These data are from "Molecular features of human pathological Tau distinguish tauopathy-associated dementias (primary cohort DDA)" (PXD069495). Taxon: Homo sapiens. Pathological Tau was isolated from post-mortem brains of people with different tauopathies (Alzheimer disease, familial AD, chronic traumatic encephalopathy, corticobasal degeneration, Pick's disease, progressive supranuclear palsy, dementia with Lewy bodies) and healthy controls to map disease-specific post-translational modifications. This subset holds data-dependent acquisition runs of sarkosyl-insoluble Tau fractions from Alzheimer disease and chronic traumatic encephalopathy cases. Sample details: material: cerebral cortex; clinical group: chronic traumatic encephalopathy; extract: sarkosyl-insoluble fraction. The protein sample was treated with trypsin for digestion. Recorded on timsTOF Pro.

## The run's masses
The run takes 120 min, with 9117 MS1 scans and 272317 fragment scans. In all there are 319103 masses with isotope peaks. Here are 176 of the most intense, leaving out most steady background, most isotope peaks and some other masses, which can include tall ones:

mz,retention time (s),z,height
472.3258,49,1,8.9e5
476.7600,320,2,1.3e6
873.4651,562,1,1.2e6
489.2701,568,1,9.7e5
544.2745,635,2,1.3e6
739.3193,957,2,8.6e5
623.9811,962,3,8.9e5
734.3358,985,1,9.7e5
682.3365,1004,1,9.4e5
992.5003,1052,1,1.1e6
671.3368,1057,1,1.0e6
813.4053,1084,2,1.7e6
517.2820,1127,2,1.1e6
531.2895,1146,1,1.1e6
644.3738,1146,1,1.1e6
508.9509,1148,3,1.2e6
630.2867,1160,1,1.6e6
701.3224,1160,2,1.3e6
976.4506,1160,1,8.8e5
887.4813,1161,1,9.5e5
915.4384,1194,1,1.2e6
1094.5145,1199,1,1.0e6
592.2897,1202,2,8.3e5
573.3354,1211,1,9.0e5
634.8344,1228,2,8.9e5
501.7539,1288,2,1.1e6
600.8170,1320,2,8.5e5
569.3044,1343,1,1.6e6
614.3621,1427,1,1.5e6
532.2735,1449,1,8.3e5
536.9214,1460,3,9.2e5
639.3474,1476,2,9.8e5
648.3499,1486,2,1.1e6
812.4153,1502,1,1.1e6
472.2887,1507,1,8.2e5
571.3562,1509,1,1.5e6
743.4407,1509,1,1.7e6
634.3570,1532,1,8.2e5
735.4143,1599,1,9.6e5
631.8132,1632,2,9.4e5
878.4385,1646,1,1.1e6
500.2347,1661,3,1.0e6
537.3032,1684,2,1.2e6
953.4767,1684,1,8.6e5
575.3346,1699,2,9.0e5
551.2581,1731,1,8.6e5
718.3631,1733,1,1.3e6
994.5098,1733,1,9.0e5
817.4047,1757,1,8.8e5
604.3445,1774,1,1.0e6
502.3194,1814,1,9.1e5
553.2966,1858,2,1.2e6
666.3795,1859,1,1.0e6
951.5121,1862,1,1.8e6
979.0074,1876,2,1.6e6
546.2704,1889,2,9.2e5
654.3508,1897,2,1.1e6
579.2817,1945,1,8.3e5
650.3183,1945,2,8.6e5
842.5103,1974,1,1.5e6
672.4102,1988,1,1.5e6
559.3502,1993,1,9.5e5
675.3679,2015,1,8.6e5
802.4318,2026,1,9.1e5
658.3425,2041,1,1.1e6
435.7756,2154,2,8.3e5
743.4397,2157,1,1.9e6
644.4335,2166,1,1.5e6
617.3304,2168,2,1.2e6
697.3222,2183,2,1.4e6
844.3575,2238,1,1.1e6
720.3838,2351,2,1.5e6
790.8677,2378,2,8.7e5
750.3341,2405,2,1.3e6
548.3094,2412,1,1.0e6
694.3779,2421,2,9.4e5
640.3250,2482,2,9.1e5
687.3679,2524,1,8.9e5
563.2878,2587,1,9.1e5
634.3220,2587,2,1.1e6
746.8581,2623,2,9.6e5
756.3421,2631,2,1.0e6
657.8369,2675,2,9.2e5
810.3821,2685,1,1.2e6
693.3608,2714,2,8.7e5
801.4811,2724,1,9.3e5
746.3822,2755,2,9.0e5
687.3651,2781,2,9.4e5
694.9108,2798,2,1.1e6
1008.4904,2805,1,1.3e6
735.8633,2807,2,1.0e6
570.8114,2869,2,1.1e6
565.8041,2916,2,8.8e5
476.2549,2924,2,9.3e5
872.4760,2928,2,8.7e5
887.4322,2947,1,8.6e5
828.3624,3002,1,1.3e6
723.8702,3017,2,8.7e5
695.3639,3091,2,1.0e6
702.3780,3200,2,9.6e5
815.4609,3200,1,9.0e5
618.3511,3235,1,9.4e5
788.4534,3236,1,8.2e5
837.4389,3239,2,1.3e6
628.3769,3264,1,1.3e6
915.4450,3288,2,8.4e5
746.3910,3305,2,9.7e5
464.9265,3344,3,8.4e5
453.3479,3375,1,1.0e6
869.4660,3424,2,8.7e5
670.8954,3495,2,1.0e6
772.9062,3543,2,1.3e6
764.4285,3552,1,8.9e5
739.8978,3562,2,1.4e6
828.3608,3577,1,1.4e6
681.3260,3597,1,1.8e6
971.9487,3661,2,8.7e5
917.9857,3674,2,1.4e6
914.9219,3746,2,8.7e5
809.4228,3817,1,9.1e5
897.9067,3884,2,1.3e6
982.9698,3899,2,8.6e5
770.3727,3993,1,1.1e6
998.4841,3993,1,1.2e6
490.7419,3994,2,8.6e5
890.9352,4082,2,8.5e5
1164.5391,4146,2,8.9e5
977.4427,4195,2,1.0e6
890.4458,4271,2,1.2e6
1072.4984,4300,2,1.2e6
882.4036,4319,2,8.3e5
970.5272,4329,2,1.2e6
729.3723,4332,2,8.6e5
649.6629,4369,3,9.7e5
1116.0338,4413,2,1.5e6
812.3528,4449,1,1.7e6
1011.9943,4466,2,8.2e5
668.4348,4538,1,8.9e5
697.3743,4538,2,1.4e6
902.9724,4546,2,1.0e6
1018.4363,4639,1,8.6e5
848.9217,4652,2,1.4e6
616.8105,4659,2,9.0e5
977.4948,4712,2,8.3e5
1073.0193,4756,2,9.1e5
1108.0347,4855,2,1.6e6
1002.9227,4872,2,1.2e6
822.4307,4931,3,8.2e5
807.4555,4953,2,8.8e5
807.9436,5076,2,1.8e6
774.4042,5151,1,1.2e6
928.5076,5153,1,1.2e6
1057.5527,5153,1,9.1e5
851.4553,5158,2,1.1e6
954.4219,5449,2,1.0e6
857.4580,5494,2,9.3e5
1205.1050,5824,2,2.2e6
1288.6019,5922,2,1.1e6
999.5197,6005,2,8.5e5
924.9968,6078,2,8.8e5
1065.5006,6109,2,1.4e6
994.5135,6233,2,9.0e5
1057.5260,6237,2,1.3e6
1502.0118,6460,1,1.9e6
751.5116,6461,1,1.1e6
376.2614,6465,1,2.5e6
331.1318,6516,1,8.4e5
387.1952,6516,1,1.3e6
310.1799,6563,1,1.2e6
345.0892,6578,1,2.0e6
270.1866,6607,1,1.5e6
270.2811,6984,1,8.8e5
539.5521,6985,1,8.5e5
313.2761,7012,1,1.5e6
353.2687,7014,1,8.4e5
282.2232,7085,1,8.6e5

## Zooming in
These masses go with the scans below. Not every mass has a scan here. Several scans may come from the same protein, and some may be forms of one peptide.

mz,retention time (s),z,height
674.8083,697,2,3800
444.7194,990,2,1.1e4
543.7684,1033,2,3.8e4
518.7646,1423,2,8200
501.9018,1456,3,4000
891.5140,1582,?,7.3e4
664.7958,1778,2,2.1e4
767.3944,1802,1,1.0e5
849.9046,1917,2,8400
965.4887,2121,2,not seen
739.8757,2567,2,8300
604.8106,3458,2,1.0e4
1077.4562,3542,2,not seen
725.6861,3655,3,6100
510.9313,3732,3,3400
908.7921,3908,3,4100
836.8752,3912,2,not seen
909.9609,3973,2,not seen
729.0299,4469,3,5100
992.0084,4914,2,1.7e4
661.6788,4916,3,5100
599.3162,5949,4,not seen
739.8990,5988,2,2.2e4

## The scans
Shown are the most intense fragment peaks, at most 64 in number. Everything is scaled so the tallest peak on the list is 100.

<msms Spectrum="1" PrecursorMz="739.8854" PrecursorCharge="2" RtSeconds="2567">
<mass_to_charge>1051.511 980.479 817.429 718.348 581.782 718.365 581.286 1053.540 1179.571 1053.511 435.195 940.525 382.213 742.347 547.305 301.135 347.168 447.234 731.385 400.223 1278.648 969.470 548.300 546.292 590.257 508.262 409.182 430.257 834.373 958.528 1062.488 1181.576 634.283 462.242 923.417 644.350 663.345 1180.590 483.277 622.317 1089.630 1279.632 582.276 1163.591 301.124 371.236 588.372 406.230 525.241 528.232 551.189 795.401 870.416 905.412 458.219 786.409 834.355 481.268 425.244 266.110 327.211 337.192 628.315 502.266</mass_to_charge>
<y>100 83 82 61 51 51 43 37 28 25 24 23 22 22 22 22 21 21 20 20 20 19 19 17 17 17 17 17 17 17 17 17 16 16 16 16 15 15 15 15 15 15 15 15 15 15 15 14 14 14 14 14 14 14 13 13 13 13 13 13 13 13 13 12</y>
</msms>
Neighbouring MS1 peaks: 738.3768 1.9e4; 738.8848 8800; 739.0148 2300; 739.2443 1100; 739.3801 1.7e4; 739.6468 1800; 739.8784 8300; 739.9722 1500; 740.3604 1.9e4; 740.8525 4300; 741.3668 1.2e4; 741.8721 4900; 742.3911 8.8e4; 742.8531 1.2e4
Top candidate: TVVQAYVGDVHYK [99%]
Assigned peaks:
409.182	GDVH internal
447.234	y3
481.268	b5-H2O
546.292	y4
581.286	y10-H2O^2
581.782	y10-NH3^2
644.350	b6-H2O
718.348	y6
817.429	y7
980.479	y8
1051.511	y9
1179.571	y10
1278.648	y11

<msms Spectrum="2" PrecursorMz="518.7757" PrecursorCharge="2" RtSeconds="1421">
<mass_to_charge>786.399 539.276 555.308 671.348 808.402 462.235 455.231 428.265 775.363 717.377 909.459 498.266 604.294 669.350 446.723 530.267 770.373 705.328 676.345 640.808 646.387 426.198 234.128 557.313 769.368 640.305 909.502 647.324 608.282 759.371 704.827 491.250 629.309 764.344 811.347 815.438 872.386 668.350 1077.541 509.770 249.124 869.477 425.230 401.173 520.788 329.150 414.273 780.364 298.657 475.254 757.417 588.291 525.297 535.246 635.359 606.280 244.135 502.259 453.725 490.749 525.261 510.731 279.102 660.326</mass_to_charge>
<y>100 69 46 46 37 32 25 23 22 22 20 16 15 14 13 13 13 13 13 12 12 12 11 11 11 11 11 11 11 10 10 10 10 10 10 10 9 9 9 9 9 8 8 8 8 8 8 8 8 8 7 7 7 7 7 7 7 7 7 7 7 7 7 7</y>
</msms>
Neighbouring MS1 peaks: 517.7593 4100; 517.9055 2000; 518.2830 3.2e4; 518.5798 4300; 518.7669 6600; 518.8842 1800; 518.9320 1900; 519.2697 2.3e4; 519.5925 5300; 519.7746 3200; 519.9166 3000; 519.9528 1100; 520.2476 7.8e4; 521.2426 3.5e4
Top candidate: IHS[-18.0106]LENVDK [90%]
Assigned peaks:
426.198	S[-18.0106]LEN internal
453.725	y8-NH3^2
462.235	y8^2
475.254	y4
509.770	prec-H2O^2
604.294	y5
676.345	b6
717.377	y6
769.368	y7-NH3
786.399	y7

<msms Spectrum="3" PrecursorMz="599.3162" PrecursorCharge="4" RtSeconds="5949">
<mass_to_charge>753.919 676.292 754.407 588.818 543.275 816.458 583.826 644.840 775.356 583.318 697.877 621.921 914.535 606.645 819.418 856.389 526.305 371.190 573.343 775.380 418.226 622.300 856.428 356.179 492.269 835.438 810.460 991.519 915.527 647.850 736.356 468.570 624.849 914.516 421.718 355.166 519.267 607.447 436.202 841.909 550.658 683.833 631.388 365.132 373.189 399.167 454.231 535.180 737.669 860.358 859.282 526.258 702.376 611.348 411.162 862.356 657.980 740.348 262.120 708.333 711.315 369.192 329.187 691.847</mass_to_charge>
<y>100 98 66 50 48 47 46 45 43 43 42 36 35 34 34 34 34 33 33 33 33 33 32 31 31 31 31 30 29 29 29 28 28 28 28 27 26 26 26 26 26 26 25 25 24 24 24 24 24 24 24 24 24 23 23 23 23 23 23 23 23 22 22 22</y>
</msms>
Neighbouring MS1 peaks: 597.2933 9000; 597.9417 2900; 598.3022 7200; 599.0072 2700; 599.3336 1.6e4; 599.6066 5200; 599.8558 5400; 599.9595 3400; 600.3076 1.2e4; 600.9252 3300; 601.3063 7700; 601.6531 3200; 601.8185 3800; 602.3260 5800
Top candidate: KEEMSAVLLVENHVLEVAEVR [90%]
Assigned peaks:
492.269	b9-H2O^2
526.305	y9^2
573.343	y5
583.318	y10^2
647.850	y11^2
676.292	b6
702.376	y6
753.919	y13^2
775.356	b7
810.460	y14^2
914.535	y8

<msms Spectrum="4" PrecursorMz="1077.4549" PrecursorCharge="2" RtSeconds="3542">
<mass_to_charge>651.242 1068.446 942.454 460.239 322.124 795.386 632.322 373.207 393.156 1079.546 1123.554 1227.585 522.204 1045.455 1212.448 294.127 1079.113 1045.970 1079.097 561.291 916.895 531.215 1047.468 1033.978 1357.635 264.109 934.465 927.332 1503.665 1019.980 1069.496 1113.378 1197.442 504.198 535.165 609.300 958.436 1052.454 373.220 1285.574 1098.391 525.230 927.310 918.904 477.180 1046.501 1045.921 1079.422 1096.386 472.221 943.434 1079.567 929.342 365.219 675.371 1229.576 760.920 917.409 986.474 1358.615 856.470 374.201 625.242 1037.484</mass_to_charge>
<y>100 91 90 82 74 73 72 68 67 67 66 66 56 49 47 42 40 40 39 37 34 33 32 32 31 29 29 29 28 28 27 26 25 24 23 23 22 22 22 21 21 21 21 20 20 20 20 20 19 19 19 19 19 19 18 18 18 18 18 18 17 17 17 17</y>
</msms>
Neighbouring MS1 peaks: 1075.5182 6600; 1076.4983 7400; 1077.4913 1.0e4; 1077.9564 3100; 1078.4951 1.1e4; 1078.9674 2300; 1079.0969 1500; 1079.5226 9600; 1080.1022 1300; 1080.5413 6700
Top candidate: C[+71.0371]FAEEM[+15.9949]EGEVFYATSPEK [99%]
Assigned peaks:
294.127	a2
322.124	b2
373.207	y3
393.156	b3
460.239	y4
522.204	b4
535.165	EEM[+15.9949]E internal
561.291	y5
632.322	y6
651.242	b5
795.386	y7
916.895	y16^2
927.332	b7
942.454	y8
1045.455	prec-CH4SO^2
1068.446	prec-H2O^2
1113.378	b9
1212.448	b10
1227.585	y11
1503.665	y13

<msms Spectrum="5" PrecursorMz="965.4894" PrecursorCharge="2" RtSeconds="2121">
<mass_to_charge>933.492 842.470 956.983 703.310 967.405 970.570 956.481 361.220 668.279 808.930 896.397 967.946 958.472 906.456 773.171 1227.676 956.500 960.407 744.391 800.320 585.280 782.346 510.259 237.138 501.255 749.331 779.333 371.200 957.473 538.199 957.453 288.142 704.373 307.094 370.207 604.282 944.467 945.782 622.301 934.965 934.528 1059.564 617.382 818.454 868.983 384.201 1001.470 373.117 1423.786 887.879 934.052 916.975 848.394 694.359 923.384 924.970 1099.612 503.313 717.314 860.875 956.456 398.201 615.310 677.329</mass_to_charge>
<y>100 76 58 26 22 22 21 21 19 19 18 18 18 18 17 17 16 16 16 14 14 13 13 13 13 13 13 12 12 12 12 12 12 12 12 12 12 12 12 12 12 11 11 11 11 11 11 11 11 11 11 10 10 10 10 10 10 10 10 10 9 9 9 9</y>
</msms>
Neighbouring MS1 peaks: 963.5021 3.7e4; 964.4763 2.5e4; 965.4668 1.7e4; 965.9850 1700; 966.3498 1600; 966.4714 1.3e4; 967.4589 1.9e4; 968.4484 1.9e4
Top candidate: EGQQLM[+15.9949]QEKPELAASVR [90%]
Assigned peaks:
361.220	y3
370.207	QQL internal
703.310	b6
744.391	y13^2
842.470	y8
933.492	prec-CH4SO^2
956.481	prec-H2O^2
956.983	prec-NH3^2
960.407	b8
970.570	y9
1099.612	y10
1227.676	y11
1423.786	y13-CH4SO

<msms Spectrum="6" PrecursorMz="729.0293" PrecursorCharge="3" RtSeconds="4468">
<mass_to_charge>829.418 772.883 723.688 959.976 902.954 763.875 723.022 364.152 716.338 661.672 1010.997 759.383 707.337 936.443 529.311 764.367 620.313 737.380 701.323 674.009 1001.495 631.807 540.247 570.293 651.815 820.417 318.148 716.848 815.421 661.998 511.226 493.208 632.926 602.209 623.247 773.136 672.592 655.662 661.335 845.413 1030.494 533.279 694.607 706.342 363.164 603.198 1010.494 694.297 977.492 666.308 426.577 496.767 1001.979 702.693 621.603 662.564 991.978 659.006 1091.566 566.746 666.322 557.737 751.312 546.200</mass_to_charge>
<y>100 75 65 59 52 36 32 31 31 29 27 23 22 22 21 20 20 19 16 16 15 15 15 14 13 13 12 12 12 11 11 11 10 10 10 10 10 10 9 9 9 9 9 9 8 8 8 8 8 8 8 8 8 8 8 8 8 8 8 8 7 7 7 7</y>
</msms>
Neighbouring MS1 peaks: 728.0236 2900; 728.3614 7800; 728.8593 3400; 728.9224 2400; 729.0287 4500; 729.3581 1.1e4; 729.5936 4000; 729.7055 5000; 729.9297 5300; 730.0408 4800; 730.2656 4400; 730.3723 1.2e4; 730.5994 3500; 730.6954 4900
Top candidate: NAPLHSPPSEHYTIIFNTF [99%]
Assigned peaks:
363.164	y3-H2O
364.152	y3-NH3
533.279	b5
620.313	b6
707.337	b13-H2O^2
716.338	b13^2
723.022	prec-H2O^3
737.380	y6-NH3
763.875	b14-H2O^2
764.367	b14-NH3^2
772.883	b14^2
820.417	b15-H2O^2
829.418	b15^2
902.954	b16^2
959.976	b17^2
991.978	y17-NH3^2
1001.495	y8-NH3
1001.979	b18-NH3^2
1010.494	b18^2
1030.494	b10

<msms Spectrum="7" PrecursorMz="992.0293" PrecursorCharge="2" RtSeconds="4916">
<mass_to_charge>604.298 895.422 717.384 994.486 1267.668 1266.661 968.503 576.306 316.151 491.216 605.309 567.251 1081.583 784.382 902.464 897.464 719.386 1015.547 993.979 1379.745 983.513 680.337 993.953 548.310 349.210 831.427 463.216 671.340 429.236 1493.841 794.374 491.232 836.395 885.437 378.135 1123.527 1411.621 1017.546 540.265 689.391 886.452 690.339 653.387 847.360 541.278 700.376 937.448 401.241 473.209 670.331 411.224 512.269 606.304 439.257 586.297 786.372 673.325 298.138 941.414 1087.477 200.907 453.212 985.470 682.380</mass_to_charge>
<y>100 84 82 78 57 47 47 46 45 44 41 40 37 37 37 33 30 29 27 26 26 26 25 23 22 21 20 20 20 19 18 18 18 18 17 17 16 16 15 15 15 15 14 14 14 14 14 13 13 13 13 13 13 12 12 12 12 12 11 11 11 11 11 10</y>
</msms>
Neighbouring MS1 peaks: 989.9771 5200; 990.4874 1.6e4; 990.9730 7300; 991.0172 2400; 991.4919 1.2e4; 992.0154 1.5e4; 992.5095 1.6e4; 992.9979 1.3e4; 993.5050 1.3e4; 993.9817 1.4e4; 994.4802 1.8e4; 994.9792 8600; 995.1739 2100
Top candidate: TM[+15.9949]ELLINAIAINSAYTTK [99%]
Assigned peaks:
349.210	y3
378.135	b3
473.209	b4-H2O
491.216	b4
512.269	y4
576.306	a5
604.298	b5
653.387	b6-CH4SO
670.331	y6
689.391	a6
717.384	b6
784.382	y7
831.427	b7
885.437	b8-NH3
897.464	y8
902.464	b8
968.503	y9
983.513	prec-NH3^2
1015.547	b9
1081.583	y10
1266.661	y12
1267.668	y12+i
1379.745	y13

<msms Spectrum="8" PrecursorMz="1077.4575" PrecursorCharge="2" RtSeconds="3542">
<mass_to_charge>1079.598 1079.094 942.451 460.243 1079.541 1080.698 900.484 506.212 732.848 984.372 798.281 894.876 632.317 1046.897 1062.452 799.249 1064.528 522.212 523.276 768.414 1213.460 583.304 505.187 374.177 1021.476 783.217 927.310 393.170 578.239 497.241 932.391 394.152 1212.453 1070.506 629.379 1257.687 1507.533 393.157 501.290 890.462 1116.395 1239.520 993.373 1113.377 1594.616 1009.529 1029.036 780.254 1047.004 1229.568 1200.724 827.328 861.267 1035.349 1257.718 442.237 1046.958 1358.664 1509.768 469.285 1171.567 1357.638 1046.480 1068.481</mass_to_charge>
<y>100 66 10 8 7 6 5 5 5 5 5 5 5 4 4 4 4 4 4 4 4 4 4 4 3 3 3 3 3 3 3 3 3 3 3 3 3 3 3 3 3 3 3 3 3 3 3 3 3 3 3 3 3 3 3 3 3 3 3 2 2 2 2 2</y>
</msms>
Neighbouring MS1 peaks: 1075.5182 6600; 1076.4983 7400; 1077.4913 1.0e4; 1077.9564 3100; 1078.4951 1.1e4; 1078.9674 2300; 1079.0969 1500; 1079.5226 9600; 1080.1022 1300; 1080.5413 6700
The same precursor as scan 4 and at about the same time. The peaks in common include that scan's b3, b9, b10, y4, y6 and y8.
Top candidate: C[+71.0371]FAEEM[+15.9949]EGEVFYATSPEK [85%]
Assigned peaks:
393.157	b3
442.237	y4-H2O
460.243	y4
632.317	y6
780.254	b6-H2O
798.281	b6
927.310	b7
942.451	y8
1113.377	b9
1212.453	b10
1213.460	b10+i

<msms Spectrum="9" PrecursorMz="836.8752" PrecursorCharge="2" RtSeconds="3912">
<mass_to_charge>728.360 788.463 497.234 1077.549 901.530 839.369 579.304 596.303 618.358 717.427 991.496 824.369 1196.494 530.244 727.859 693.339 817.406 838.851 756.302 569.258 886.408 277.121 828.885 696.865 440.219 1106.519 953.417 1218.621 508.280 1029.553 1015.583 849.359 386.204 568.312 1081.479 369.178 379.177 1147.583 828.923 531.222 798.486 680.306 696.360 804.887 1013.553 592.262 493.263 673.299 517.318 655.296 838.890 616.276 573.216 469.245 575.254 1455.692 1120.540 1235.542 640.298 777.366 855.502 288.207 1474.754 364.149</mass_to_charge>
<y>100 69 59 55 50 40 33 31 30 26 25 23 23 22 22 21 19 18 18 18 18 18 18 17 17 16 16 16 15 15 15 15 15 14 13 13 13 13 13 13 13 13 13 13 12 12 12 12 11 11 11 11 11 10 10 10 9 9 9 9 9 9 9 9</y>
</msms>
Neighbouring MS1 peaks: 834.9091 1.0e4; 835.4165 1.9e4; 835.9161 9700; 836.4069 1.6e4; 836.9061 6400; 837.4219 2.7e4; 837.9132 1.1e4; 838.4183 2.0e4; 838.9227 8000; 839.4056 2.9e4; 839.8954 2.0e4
Top candidate: FESLDQEMNSLM[+15.9949]GR [90%]
Assigned peaks:
277.121	b2
364.149	b3
379.177	y3
592.262	b5
655.296	y11^2
693.339	y6
824.369	y7
849.359	b7
953.417	y8
1081.479	y9
1196.494	y10

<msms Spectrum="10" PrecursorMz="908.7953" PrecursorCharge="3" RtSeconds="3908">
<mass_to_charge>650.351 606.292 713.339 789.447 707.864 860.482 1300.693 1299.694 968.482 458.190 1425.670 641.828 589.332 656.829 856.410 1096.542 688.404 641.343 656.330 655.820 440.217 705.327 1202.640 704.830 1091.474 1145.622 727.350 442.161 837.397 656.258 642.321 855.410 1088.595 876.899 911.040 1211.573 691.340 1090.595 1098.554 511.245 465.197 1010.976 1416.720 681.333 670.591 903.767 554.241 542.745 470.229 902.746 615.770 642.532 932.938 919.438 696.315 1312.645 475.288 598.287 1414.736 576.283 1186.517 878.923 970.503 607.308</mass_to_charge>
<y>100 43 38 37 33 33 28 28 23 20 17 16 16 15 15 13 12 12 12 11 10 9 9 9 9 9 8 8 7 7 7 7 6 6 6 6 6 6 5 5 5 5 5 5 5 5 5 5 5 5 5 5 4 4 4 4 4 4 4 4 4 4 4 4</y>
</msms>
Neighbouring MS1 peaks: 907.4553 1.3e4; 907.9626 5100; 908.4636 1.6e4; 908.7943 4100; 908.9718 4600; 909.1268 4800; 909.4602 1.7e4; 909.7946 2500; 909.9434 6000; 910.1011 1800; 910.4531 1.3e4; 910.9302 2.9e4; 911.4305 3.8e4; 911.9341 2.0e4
Top candidate: LLHM[+15.9949]ESQLQDVDPGGDLATVNSQLK [99%]
Assigned peaks:
440.217	PGGDL internal
458.190	QDVD internal
475.288	y4
589.332	y5
606.292	b10^2
641.343	y13-H2O^2
641.828	y13-NH3^2
650.351	y13^2
655.820	b11^2
688.404	y6
704.830	b12-NH3^2
705.327	b12-NH3^2+i
707.864	y14^2
713.339	b12^2
727.350	b6
789.447	y7
837.397	b7-H2O
855.410	b7
860.482	y8
932.938	b17^2
968.482	b8
1088.595	y10
1096.542	b9
1098.554	y21-H2O^2
1145.622	y11
1202.640	y12
1211.573	b10
1299.694	y13
1300.693	y13+i
1414.736	y14
1425.670	b12

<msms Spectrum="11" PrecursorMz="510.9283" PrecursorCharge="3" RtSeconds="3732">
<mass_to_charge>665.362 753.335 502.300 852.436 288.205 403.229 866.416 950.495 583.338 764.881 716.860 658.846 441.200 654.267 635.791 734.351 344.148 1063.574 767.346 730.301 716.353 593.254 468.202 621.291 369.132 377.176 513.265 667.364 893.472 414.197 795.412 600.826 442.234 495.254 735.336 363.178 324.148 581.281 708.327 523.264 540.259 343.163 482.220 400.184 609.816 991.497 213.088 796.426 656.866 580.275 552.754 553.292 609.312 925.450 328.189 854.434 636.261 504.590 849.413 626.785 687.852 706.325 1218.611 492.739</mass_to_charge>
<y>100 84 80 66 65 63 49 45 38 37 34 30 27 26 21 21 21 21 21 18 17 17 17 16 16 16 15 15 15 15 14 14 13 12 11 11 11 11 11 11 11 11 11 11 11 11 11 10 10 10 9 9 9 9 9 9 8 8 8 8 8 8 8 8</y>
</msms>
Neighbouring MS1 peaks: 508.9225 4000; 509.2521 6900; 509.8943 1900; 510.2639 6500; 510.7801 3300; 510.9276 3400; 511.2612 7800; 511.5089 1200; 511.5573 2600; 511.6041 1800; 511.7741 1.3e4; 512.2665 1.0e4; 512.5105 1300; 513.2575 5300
Top candidate: VGC[+71.0371]HIGDLYVDLR [99%]
Assigned peaks:
288.205	y2
369.132	GC[+71.0371]H internal
377.176	b7^2
403.229	y3
468.202	b4
482.220	GC[+71.0371]HI internal
502.300	y4
553.292	a5
581.281	b5
600.826	y10^2
665.362	y5
687.852	y11^2
716.353	y12^2
735.336	b7-H2O
753.335	b7
866.416	b8
893.472	y7
950.495	y8
1063.574	y9
Apparently also in the isolation window: VDINAPDVEVHGPDWHLK (4+, m/z 511.01): b3 328.189, b5 513.265, y4 583.338, y6 795.412, y7 852.436

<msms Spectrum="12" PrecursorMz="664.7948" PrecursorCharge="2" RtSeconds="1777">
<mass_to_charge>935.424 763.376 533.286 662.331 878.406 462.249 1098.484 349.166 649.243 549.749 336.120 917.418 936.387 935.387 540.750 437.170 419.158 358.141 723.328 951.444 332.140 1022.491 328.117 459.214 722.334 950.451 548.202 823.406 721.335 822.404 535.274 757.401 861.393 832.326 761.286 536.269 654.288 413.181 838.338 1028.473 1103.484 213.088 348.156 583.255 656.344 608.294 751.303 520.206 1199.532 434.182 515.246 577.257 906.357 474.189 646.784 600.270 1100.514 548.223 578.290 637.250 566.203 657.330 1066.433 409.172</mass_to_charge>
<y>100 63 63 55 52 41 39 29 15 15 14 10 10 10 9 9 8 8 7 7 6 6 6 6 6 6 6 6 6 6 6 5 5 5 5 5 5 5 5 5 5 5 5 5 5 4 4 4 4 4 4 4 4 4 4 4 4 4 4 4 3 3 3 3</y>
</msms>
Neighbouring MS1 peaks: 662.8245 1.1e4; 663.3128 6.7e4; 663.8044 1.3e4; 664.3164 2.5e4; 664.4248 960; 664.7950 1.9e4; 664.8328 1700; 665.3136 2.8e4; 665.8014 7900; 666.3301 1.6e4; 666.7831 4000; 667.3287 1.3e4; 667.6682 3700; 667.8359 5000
Top candidate: ETYGDTEAIC[+71.0371]R [99%]
Assigned peaks:
213.088	b2-H2O
332.140	y2-NH3
336.120	YGD internal
349.166	y2
437.170	TYGD internal
459.214	y8-H2O^2
462.249	y3
533.286	y4
548.202	b5-H2O
549.749	y9^2
566.203	b5
600.270	y10^2
649.243	b6-H2O
662.331	y5
763.376	y6
878.406	y7
917.418	y8-H2O
935.424	y8
1098.484	y9
1199.532	y10

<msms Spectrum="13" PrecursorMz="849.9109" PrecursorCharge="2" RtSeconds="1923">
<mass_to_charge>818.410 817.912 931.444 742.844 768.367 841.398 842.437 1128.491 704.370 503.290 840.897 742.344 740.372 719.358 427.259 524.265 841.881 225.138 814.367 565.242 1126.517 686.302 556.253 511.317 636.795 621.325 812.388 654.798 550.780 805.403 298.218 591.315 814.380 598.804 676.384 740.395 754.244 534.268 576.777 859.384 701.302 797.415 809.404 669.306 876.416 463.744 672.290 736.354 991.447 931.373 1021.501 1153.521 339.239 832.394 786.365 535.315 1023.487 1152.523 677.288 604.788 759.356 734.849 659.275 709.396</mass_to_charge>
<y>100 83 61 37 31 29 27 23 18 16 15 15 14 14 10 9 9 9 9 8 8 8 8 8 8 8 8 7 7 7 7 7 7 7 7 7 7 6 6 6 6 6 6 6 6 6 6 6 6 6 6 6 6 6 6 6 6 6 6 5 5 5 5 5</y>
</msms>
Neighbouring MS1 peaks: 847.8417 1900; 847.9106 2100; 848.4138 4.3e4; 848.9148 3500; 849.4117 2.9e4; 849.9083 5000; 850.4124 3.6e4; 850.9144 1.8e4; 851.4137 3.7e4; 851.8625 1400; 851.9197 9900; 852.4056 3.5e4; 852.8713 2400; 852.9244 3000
Top candidate: ALLEM[+15.9949]GHPDSEQISR [90%]
Assigned peaks:
298.218	b3
427.259	b4
503.290	y4
636.795	y11^2
669.306	y12-CH4SO^2
701.302	y12^2
704.370	b7-CH4SO
719.358	y6
740.372	a7
768.367	b7
814.380	y14^2
840.897	prec-H2O^2
841.398	prec-NH3^2
931.444	y8

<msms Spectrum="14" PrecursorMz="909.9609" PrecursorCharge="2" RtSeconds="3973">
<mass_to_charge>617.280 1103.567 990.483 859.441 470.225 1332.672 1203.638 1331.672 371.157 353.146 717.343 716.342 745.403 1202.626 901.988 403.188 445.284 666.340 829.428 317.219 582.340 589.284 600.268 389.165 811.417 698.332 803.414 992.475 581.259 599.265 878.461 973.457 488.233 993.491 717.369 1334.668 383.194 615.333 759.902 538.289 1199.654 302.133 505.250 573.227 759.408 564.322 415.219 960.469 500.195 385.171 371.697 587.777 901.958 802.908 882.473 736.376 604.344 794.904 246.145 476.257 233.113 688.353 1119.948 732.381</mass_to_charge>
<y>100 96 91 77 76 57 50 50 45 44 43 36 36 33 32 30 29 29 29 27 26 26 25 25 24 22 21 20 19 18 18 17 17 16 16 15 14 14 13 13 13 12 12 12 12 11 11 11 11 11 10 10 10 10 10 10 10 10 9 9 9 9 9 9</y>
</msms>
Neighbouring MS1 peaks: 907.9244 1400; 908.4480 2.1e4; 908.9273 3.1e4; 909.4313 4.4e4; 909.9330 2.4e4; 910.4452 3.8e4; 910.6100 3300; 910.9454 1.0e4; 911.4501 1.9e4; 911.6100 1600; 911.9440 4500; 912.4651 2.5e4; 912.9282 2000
Top candidate: DVSSVEVLMNYHQGLK [99%]
Assigned peaks:
302.133	b3
317.219	y3
371.157	b4-H2O
389.165	b4
415.219	SVEV internal
445.284	y4
470.225	b5-H2O
488.233	b5
582.340	y5
589.284	a6
599.265	b6-H2O
617.280	b6
666.340	y11^2
688.353	a7
698.332	b7-H2O
716.342	b7
745.403	y6
759.408	y13^2
802.908	y14^2
811.417	b8-H2O
829.428	b8
859.441	y7
960.469	b9
973.457	y8-NH3
990.483	y8
1103.567	y9
1202.626	y10
1331.672	y11
1332.672	y11+i

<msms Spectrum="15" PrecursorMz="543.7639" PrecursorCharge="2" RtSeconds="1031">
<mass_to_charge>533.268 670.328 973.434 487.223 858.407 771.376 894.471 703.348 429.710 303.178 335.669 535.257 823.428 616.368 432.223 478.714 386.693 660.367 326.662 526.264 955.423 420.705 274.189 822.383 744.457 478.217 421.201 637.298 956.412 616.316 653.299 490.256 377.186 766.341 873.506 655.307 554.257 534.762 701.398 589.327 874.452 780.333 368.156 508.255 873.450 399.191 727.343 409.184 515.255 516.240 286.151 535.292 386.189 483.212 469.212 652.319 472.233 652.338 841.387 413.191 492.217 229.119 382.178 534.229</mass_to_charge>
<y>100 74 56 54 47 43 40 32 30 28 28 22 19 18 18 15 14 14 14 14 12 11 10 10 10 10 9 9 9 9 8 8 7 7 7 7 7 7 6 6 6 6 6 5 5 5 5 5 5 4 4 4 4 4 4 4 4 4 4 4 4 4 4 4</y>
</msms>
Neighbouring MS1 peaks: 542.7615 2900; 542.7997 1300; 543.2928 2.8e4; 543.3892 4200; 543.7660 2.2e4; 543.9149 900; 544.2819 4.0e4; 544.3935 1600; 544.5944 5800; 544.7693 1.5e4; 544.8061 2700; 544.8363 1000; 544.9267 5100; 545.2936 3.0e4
Top candidate: IDSTHTEQR [99%]
Assigned peaks:
229.119	b2
286.151	y2-NH3
303.178	y2
326.662	y5-H2O^2
335.669	y5^2
368.156	HTE internal
377.186	y6-H2O^2
386.189	y6^2
399.191	b4-H2O
420.705	y7-H2O^2
421.201	y7-NH3^2
429.710	y7^2
432.223	y3
478.217	y8-H2O^2
478.714	y8-NH3^2
487.223	y8^2
515.255	y4-H2O
516.240	y4-NH3
526.264	a5
533.268	y4
534.762	prec-H2O^2
535.257	prec-NH3^2
554.257	b5
637.298	b6-H2O
652.319	y5-H2O
653.299	y5-NH3
655.307	b6
670.328	y5
766.341	b7-H2O
771.376	y6
841.387	y7-NH3
858.407	y7
955.423	y8-H2O
956.412	y8-NH3
973.434	y8

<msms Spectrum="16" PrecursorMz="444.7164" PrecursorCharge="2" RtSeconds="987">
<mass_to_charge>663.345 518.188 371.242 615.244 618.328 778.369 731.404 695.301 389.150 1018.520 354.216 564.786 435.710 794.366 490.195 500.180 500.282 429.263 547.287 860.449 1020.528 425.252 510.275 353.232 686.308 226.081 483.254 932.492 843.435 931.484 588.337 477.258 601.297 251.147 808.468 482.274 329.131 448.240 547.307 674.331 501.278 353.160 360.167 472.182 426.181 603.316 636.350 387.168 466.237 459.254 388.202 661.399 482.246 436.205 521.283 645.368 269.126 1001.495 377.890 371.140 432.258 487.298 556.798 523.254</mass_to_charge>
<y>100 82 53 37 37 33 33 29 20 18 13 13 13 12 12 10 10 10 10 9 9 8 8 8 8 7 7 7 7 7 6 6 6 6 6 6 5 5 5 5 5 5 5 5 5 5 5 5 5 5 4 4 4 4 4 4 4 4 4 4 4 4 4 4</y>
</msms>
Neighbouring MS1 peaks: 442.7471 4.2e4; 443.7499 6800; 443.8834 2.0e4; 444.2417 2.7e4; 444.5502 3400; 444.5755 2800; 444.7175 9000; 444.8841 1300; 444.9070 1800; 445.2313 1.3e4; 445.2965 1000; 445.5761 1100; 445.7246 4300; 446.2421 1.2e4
Top candidate: QD[-18.0106]YEPVR [55%]
Assigned peaks:
226.081	b2
353.232	y3-H2O
354.216	y3-NH3
371.140	b3-H2O
371.242	y3
389.150	b3
435.710	prec-H2O^2
436.205	prec-NH3^2
482.274	y4-H2O
483.254	y4-NH3
490.195	a4
500.180	b4-H2O
500.282	y4
518.188	b4
615.244	b5
663.345	y5

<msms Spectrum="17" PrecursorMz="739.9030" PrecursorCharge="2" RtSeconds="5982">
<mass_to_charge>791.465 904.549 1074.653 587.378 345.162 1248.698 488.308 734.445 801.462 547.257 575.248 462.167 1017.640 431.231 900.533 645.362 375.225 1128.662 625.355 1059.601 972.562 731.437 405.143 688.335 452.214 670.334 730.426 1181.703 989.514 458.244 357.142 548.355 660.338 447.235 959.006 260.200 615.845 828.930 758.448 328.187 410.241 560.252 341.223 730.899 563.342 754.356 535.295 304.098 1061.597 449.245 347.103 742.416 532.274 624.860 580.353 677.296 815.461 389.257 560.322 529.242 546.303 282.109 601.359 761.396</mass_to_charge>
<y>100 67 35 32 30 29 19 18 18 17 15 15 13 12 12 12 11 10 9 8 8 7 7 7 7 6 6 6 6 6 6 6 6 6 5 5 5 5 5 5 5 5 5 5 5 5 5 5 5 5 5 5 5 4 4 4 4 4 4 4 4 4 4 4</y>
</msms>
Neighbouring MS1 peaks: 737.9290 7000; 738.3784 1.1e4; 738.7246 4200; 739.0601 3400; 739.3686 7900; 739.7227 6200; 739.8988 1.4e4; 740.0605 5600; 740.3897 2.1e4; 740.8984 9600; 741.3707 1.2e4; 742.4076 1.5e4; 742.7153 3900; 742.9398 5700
Top candidate: TEC[+71.0371]GLLGFVLDLK [99%]
Assigned peaks:
260.200	y2
304.098	EC[+71.0371] internal
328.187	VLD internal
345.162	C[+71.0371]GL internal
375.225	y3
405.143	b3
458.244	C[+71.0371]GLL internal
462.167	b4
488.308	y4
547.257	a5
575.248	b5
587.378	y5
615.845	y11-H2O^2
624.860	y11^2
660.338	a6
688.335	b6
730.899	prec-H2O^2
734.445	y6
791.465	y7
904.549	y8
1017.640	y9
1074.653	y10
1248.698	y11
Apparently also in the isolation window: SITFLC[+71.0371]GDAGPLAVAAVLYHK (3+, m/z 739.73): y3 447.235, y4 560.322, y6 730.426, y7 801.462, y8 900.533, y11 1181.703

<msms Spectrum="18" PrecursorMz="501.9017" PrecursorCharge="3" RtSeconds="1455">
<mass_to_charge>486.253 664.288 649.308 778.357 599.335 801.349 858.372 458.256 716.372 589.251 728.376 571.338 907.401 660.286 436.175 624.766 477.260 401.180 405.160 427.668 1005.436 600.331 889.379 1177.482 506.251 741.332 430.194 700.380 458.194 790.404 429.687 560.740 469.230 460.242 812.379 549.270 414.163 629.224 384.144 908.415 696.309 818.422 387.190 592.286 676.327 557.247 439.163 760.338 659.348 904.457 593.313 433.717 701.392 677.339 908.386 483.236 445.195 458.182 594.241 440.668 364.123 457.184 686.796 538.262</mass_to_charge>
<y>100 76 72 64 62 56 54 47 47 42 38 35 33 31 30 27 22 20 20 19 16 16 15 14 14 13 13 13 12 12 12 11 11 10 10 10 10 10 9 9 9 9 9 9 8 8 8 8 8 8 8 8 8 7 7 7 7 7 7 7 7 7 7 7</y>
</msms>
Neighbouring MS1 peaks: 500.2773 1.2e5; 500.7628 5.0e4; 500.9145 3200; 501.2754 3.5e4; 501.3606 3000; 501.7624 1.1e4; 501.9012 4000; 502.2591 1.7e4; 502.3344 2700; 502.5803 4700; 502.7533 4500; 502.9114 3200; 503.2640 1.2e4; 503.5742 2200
Top candidate: LAAAGDFGHDEASSR [99%]
Assigned peaks:
401.180	y7^2
429.687	y8^2
457.184	DFGH internal
549.270	y5
560.740	y10^2
589.251	y11^2
624.766	y12^2
660.286	y13^2
664.288	y6
686.796	y14-H2O^2
801.349	y7
858.372	y8
1005.436	y9
1177.482	y11

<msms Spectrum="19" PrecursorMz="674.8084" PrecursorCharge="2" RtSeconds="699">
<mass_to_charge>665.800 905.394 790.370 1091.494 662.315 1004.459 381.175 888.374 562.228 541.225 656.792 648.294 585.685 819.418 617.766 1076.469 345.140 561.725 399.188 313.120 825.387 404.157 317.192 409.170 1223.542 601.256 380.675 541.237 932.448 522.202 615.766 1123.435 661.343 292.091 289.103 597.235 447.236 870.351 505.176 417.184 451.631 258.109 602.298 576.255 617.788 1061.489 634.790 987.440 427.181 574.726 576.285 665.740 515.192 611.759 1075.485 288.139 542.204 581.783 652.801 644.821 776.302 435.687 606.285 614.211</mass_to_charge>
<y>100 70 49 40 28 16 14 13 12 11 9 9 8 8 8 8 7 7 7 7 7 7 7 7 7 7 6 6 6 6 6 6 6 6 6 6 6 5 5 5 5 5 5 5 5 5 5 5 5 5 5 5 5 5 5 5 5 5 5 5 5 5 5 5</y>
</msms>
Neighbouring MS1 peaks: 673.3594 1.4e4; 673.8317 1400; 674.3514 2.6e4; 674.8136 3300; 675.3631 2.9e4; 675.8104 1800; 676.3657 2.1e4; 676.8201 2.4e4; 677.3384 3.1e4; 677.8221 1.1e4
Top candidate: QESVDQSEEAAR [99%]
Assigned peaks:
258.109	b2
317.192	y3
345.140	b3
427.181	b4-NH3
541.225	b5-H2O
542.204	b5-NH3
662.315	y6
665.800	prec-H2O^2
790.370	y7
888.374	y8-NH3
905.394	y8
987.440	y9-NH3
1004.459	y9
1091.494	y10

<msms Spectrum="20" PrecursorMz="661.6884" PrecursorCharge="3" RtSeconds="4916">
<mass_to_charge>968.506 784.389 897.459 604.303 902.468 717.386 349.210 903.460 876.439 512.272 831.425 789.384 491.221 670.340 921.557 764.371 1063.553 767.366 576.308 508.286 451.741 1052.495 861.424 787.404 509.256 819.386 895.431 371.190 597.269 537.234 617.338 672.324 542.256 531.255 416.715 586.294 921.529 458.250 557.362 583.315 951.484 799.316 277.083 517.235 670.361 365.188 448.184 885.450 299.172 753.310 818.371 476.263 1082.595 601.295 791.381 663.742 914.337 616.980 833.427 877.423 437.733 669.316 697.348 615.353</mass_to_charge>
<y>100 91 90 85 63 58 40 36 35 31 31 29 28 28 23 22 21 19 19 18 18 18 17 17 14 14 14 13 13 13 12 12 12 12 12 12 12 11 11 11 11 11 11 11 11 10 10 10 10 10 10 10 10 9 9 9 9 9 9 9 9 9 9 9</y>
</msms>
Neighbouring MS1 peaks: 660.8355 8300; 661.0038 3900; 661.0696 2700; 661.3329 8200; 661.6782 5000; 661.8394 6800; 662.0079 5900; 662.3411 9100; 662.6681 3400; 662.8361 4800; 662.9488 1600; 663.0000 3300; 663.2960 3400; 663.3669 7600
The same neutral mass as scan 7, in a different charge state and at about the same time. Shared peaks include that scan's b7, b8, y3, y4, y6, y7, y8 and y9.
Top candidate: TM[+15.9949]ELLINAIAINSAYTTK [99%]
Assigned peaks:
299.172	INA internal
349.210	y3
491.221	b4
512.272	y4
576.308	a5
583.315	y5
586.294	b5-H2O
604.303	b5
670.340	y6
717.386	b6
767.366	y7-NH3
784.389	y7
831.425	b7
885.450	b8-NH3
897.459	y8
902.468	b8
951.484	y9-NH3
968.506	y9

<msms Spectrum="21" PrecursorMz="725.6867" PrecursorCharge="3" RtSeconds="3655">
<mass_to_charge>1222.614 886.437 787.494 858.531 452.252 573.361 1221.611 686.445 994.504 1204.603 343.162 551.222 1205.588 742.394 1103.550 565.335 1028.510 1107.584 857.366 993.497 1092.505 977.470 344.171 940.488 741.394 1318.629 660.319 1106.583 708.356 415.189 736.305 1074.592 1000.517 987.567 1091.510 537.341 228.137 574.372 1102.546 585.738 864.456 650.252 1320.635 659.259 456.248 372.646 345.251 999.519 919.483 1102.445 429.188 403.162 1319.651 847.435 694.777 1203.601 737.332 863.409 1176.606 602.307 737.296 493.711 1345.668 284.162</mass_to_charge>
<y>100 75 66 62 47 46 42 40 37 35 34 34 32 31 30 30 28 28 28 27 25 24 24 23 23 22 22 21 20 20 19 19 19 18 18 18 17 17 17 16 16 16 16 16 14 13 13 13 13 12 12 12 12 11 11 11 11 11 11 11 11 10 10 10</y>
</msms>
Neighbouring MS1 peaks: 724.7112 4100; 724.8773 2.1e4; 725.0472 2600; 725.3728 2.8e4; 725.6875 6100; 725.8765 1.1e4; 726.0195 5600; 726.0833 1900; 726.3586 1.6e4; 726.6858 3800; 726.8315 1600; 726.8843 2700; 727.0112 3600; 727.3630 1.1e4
Top candidate: C[+71.0371]EVM[+15.9949]HGIEDSEATLEVVVK [99%]
Assigned peaks:
345.251	y3
372.646	b6^2
403.162	b3
429.188	b7^2
493.711	b8^2
551.222	b9^2
573.361	y5
585.738	b10-H2O^2
650.252	b11-H2O^2
659.259	b11^2
686.445	y6
694.777	b12^2
736.305	b13-H2O^2
787.494	y7
857.366	b7
858.531	y8
987.567	y9

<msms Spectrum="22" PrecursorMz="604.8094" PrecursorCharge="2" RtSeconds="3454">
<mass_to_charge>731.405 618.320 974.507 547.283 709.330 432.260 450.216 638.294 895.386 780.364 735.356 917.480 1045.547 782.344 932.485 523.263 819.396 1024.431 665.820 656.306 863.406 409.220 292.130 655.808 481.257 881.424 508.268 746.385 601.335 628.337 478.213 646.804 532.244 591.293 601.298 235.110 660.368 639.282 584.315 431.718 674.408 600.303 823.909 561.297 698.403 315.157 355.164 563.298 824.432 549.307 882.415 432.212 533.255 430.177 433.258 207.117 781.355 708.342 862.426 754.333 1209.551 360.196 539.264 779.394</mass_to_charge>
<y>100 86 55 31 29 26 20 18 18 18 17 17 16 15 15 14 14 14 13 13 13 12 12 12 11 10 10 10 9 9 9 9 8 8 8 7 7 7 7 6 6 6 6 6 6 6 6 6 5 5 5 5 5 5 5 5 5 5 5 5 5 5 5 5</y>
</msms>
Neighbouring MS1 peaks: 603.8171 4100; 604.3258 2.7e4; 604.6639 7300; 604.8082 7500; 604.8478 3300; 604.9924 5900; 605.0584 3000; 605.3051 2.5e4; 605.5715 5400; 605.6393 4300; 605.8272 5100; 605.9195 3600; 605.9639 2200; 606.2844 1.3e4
Top candidate: YAGWLADGSLR [99%]
Assigned peaks:
207.117	a2
235.110	b2
292.130	b3
432.260	y4
450.216	a4
478.213	b4
547.283	y5
563.298	a5
591.293	b5
600.303	y6-H2O
601.298	y6-NH3
618.320	y6
731.405	y7
917.480	y8
974.507	y9
1045.547	y10

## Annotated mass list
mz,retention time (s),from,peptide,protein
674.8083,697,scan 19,QESVDQSEEAAR,SPTBN4
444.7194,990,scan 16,QD[-18.0106]YEPVR (uncertain),"ATP2B2, if the peptide is right"
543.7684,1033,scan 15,IDSTHTEQR,ATP2B2
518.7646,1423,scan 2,IHS[-18.0106]LENVDK,SPTBN4
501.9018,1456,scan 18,LAAAGDFGHDEASSR,SPTBN4
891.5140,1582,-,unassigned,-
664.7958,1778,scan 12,ETYGDTEAIC[+71.0371]R,ATP2B2
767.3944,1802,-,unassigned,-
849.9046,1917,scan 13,ALLEM[+15.9949]GHPDSEQISR,SPTBN4
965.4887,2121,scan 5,EGQQLM[+15.9949]QEKPELAASVR,SPTBN4
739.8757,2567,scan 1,TVVQAYVGDVHYK,ATP2B2
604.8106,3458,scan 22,YAGWLADGSLR,ACAN
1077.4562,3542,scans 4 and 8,C[+71.0371]FAEEM[+15.9949]EGEVFYATSPEK,ACAN
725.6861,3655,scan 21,C[+71.0371]EVM[+15.9949]HGIEDSEATLEVVVK,ACAN
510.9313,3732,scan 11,VGC[+71.0371]HIGDLYVDLR,SPTBN4
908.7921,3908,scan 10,LLHM[+15.9949]ESQLQDVDPGGDLATVNSQLK,SPTBN4
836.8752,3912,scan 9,FESLDQEMNSLM[+15.9949]GR,SPTBN4
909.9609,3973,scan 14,DVSSVEVLMNYHQGLK,SPTBN4
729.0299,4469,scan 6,NAPLHSPPSEHYTIIFNTF,ATP2B2 (or a close relative)
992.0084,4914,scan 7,TM[+15.9949]ELLINAIAINSAYTTK,ATP2B2
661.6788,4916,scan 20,TM[+15.9949]ELLINAIAINSAYTTK,ATP2B2
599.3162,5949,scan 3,KEEMSAVLLVENHVLEVAEVR,SPTBN4
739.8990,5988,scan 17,TEC[+71.0371]GLLGFVLDLK,ATP2B2

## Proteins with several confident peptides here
- Scans 1, 6, 7, 12, 15, 17 and 20: 6 peptides of Plasma membrane calcium-transporting ATPase 2 (ATP2B2, Q01814). These scans cover residues 48-58, 510-522, 534-551, 569-581, 804-812 and 984-1002 of its 1243 residues. 1 of the peptides could also come from a close relative. Scan 16 may belong here too.
- Scans 2, 3, 5, 9, 10, 11, 13, 14, 18 and 19: 10 peptides of Spectrin beta chain, non-erythrocytic 4 (SPTBN4, Q9H254). These scans cover residues 78-90, 117-125, 795-809, 923-936, 980-1000, 1366-1382, 1426-1450, 1686-1700, 1973-1988 and 2252-2263 of its 2564 residues.
- Scans 4, 8, 21 and 22: 3 peptides of Aggrecan core protein (ACAN, P16112). These scans cover residues 133-151, 246-263 and 623-633 of its 2530 residues.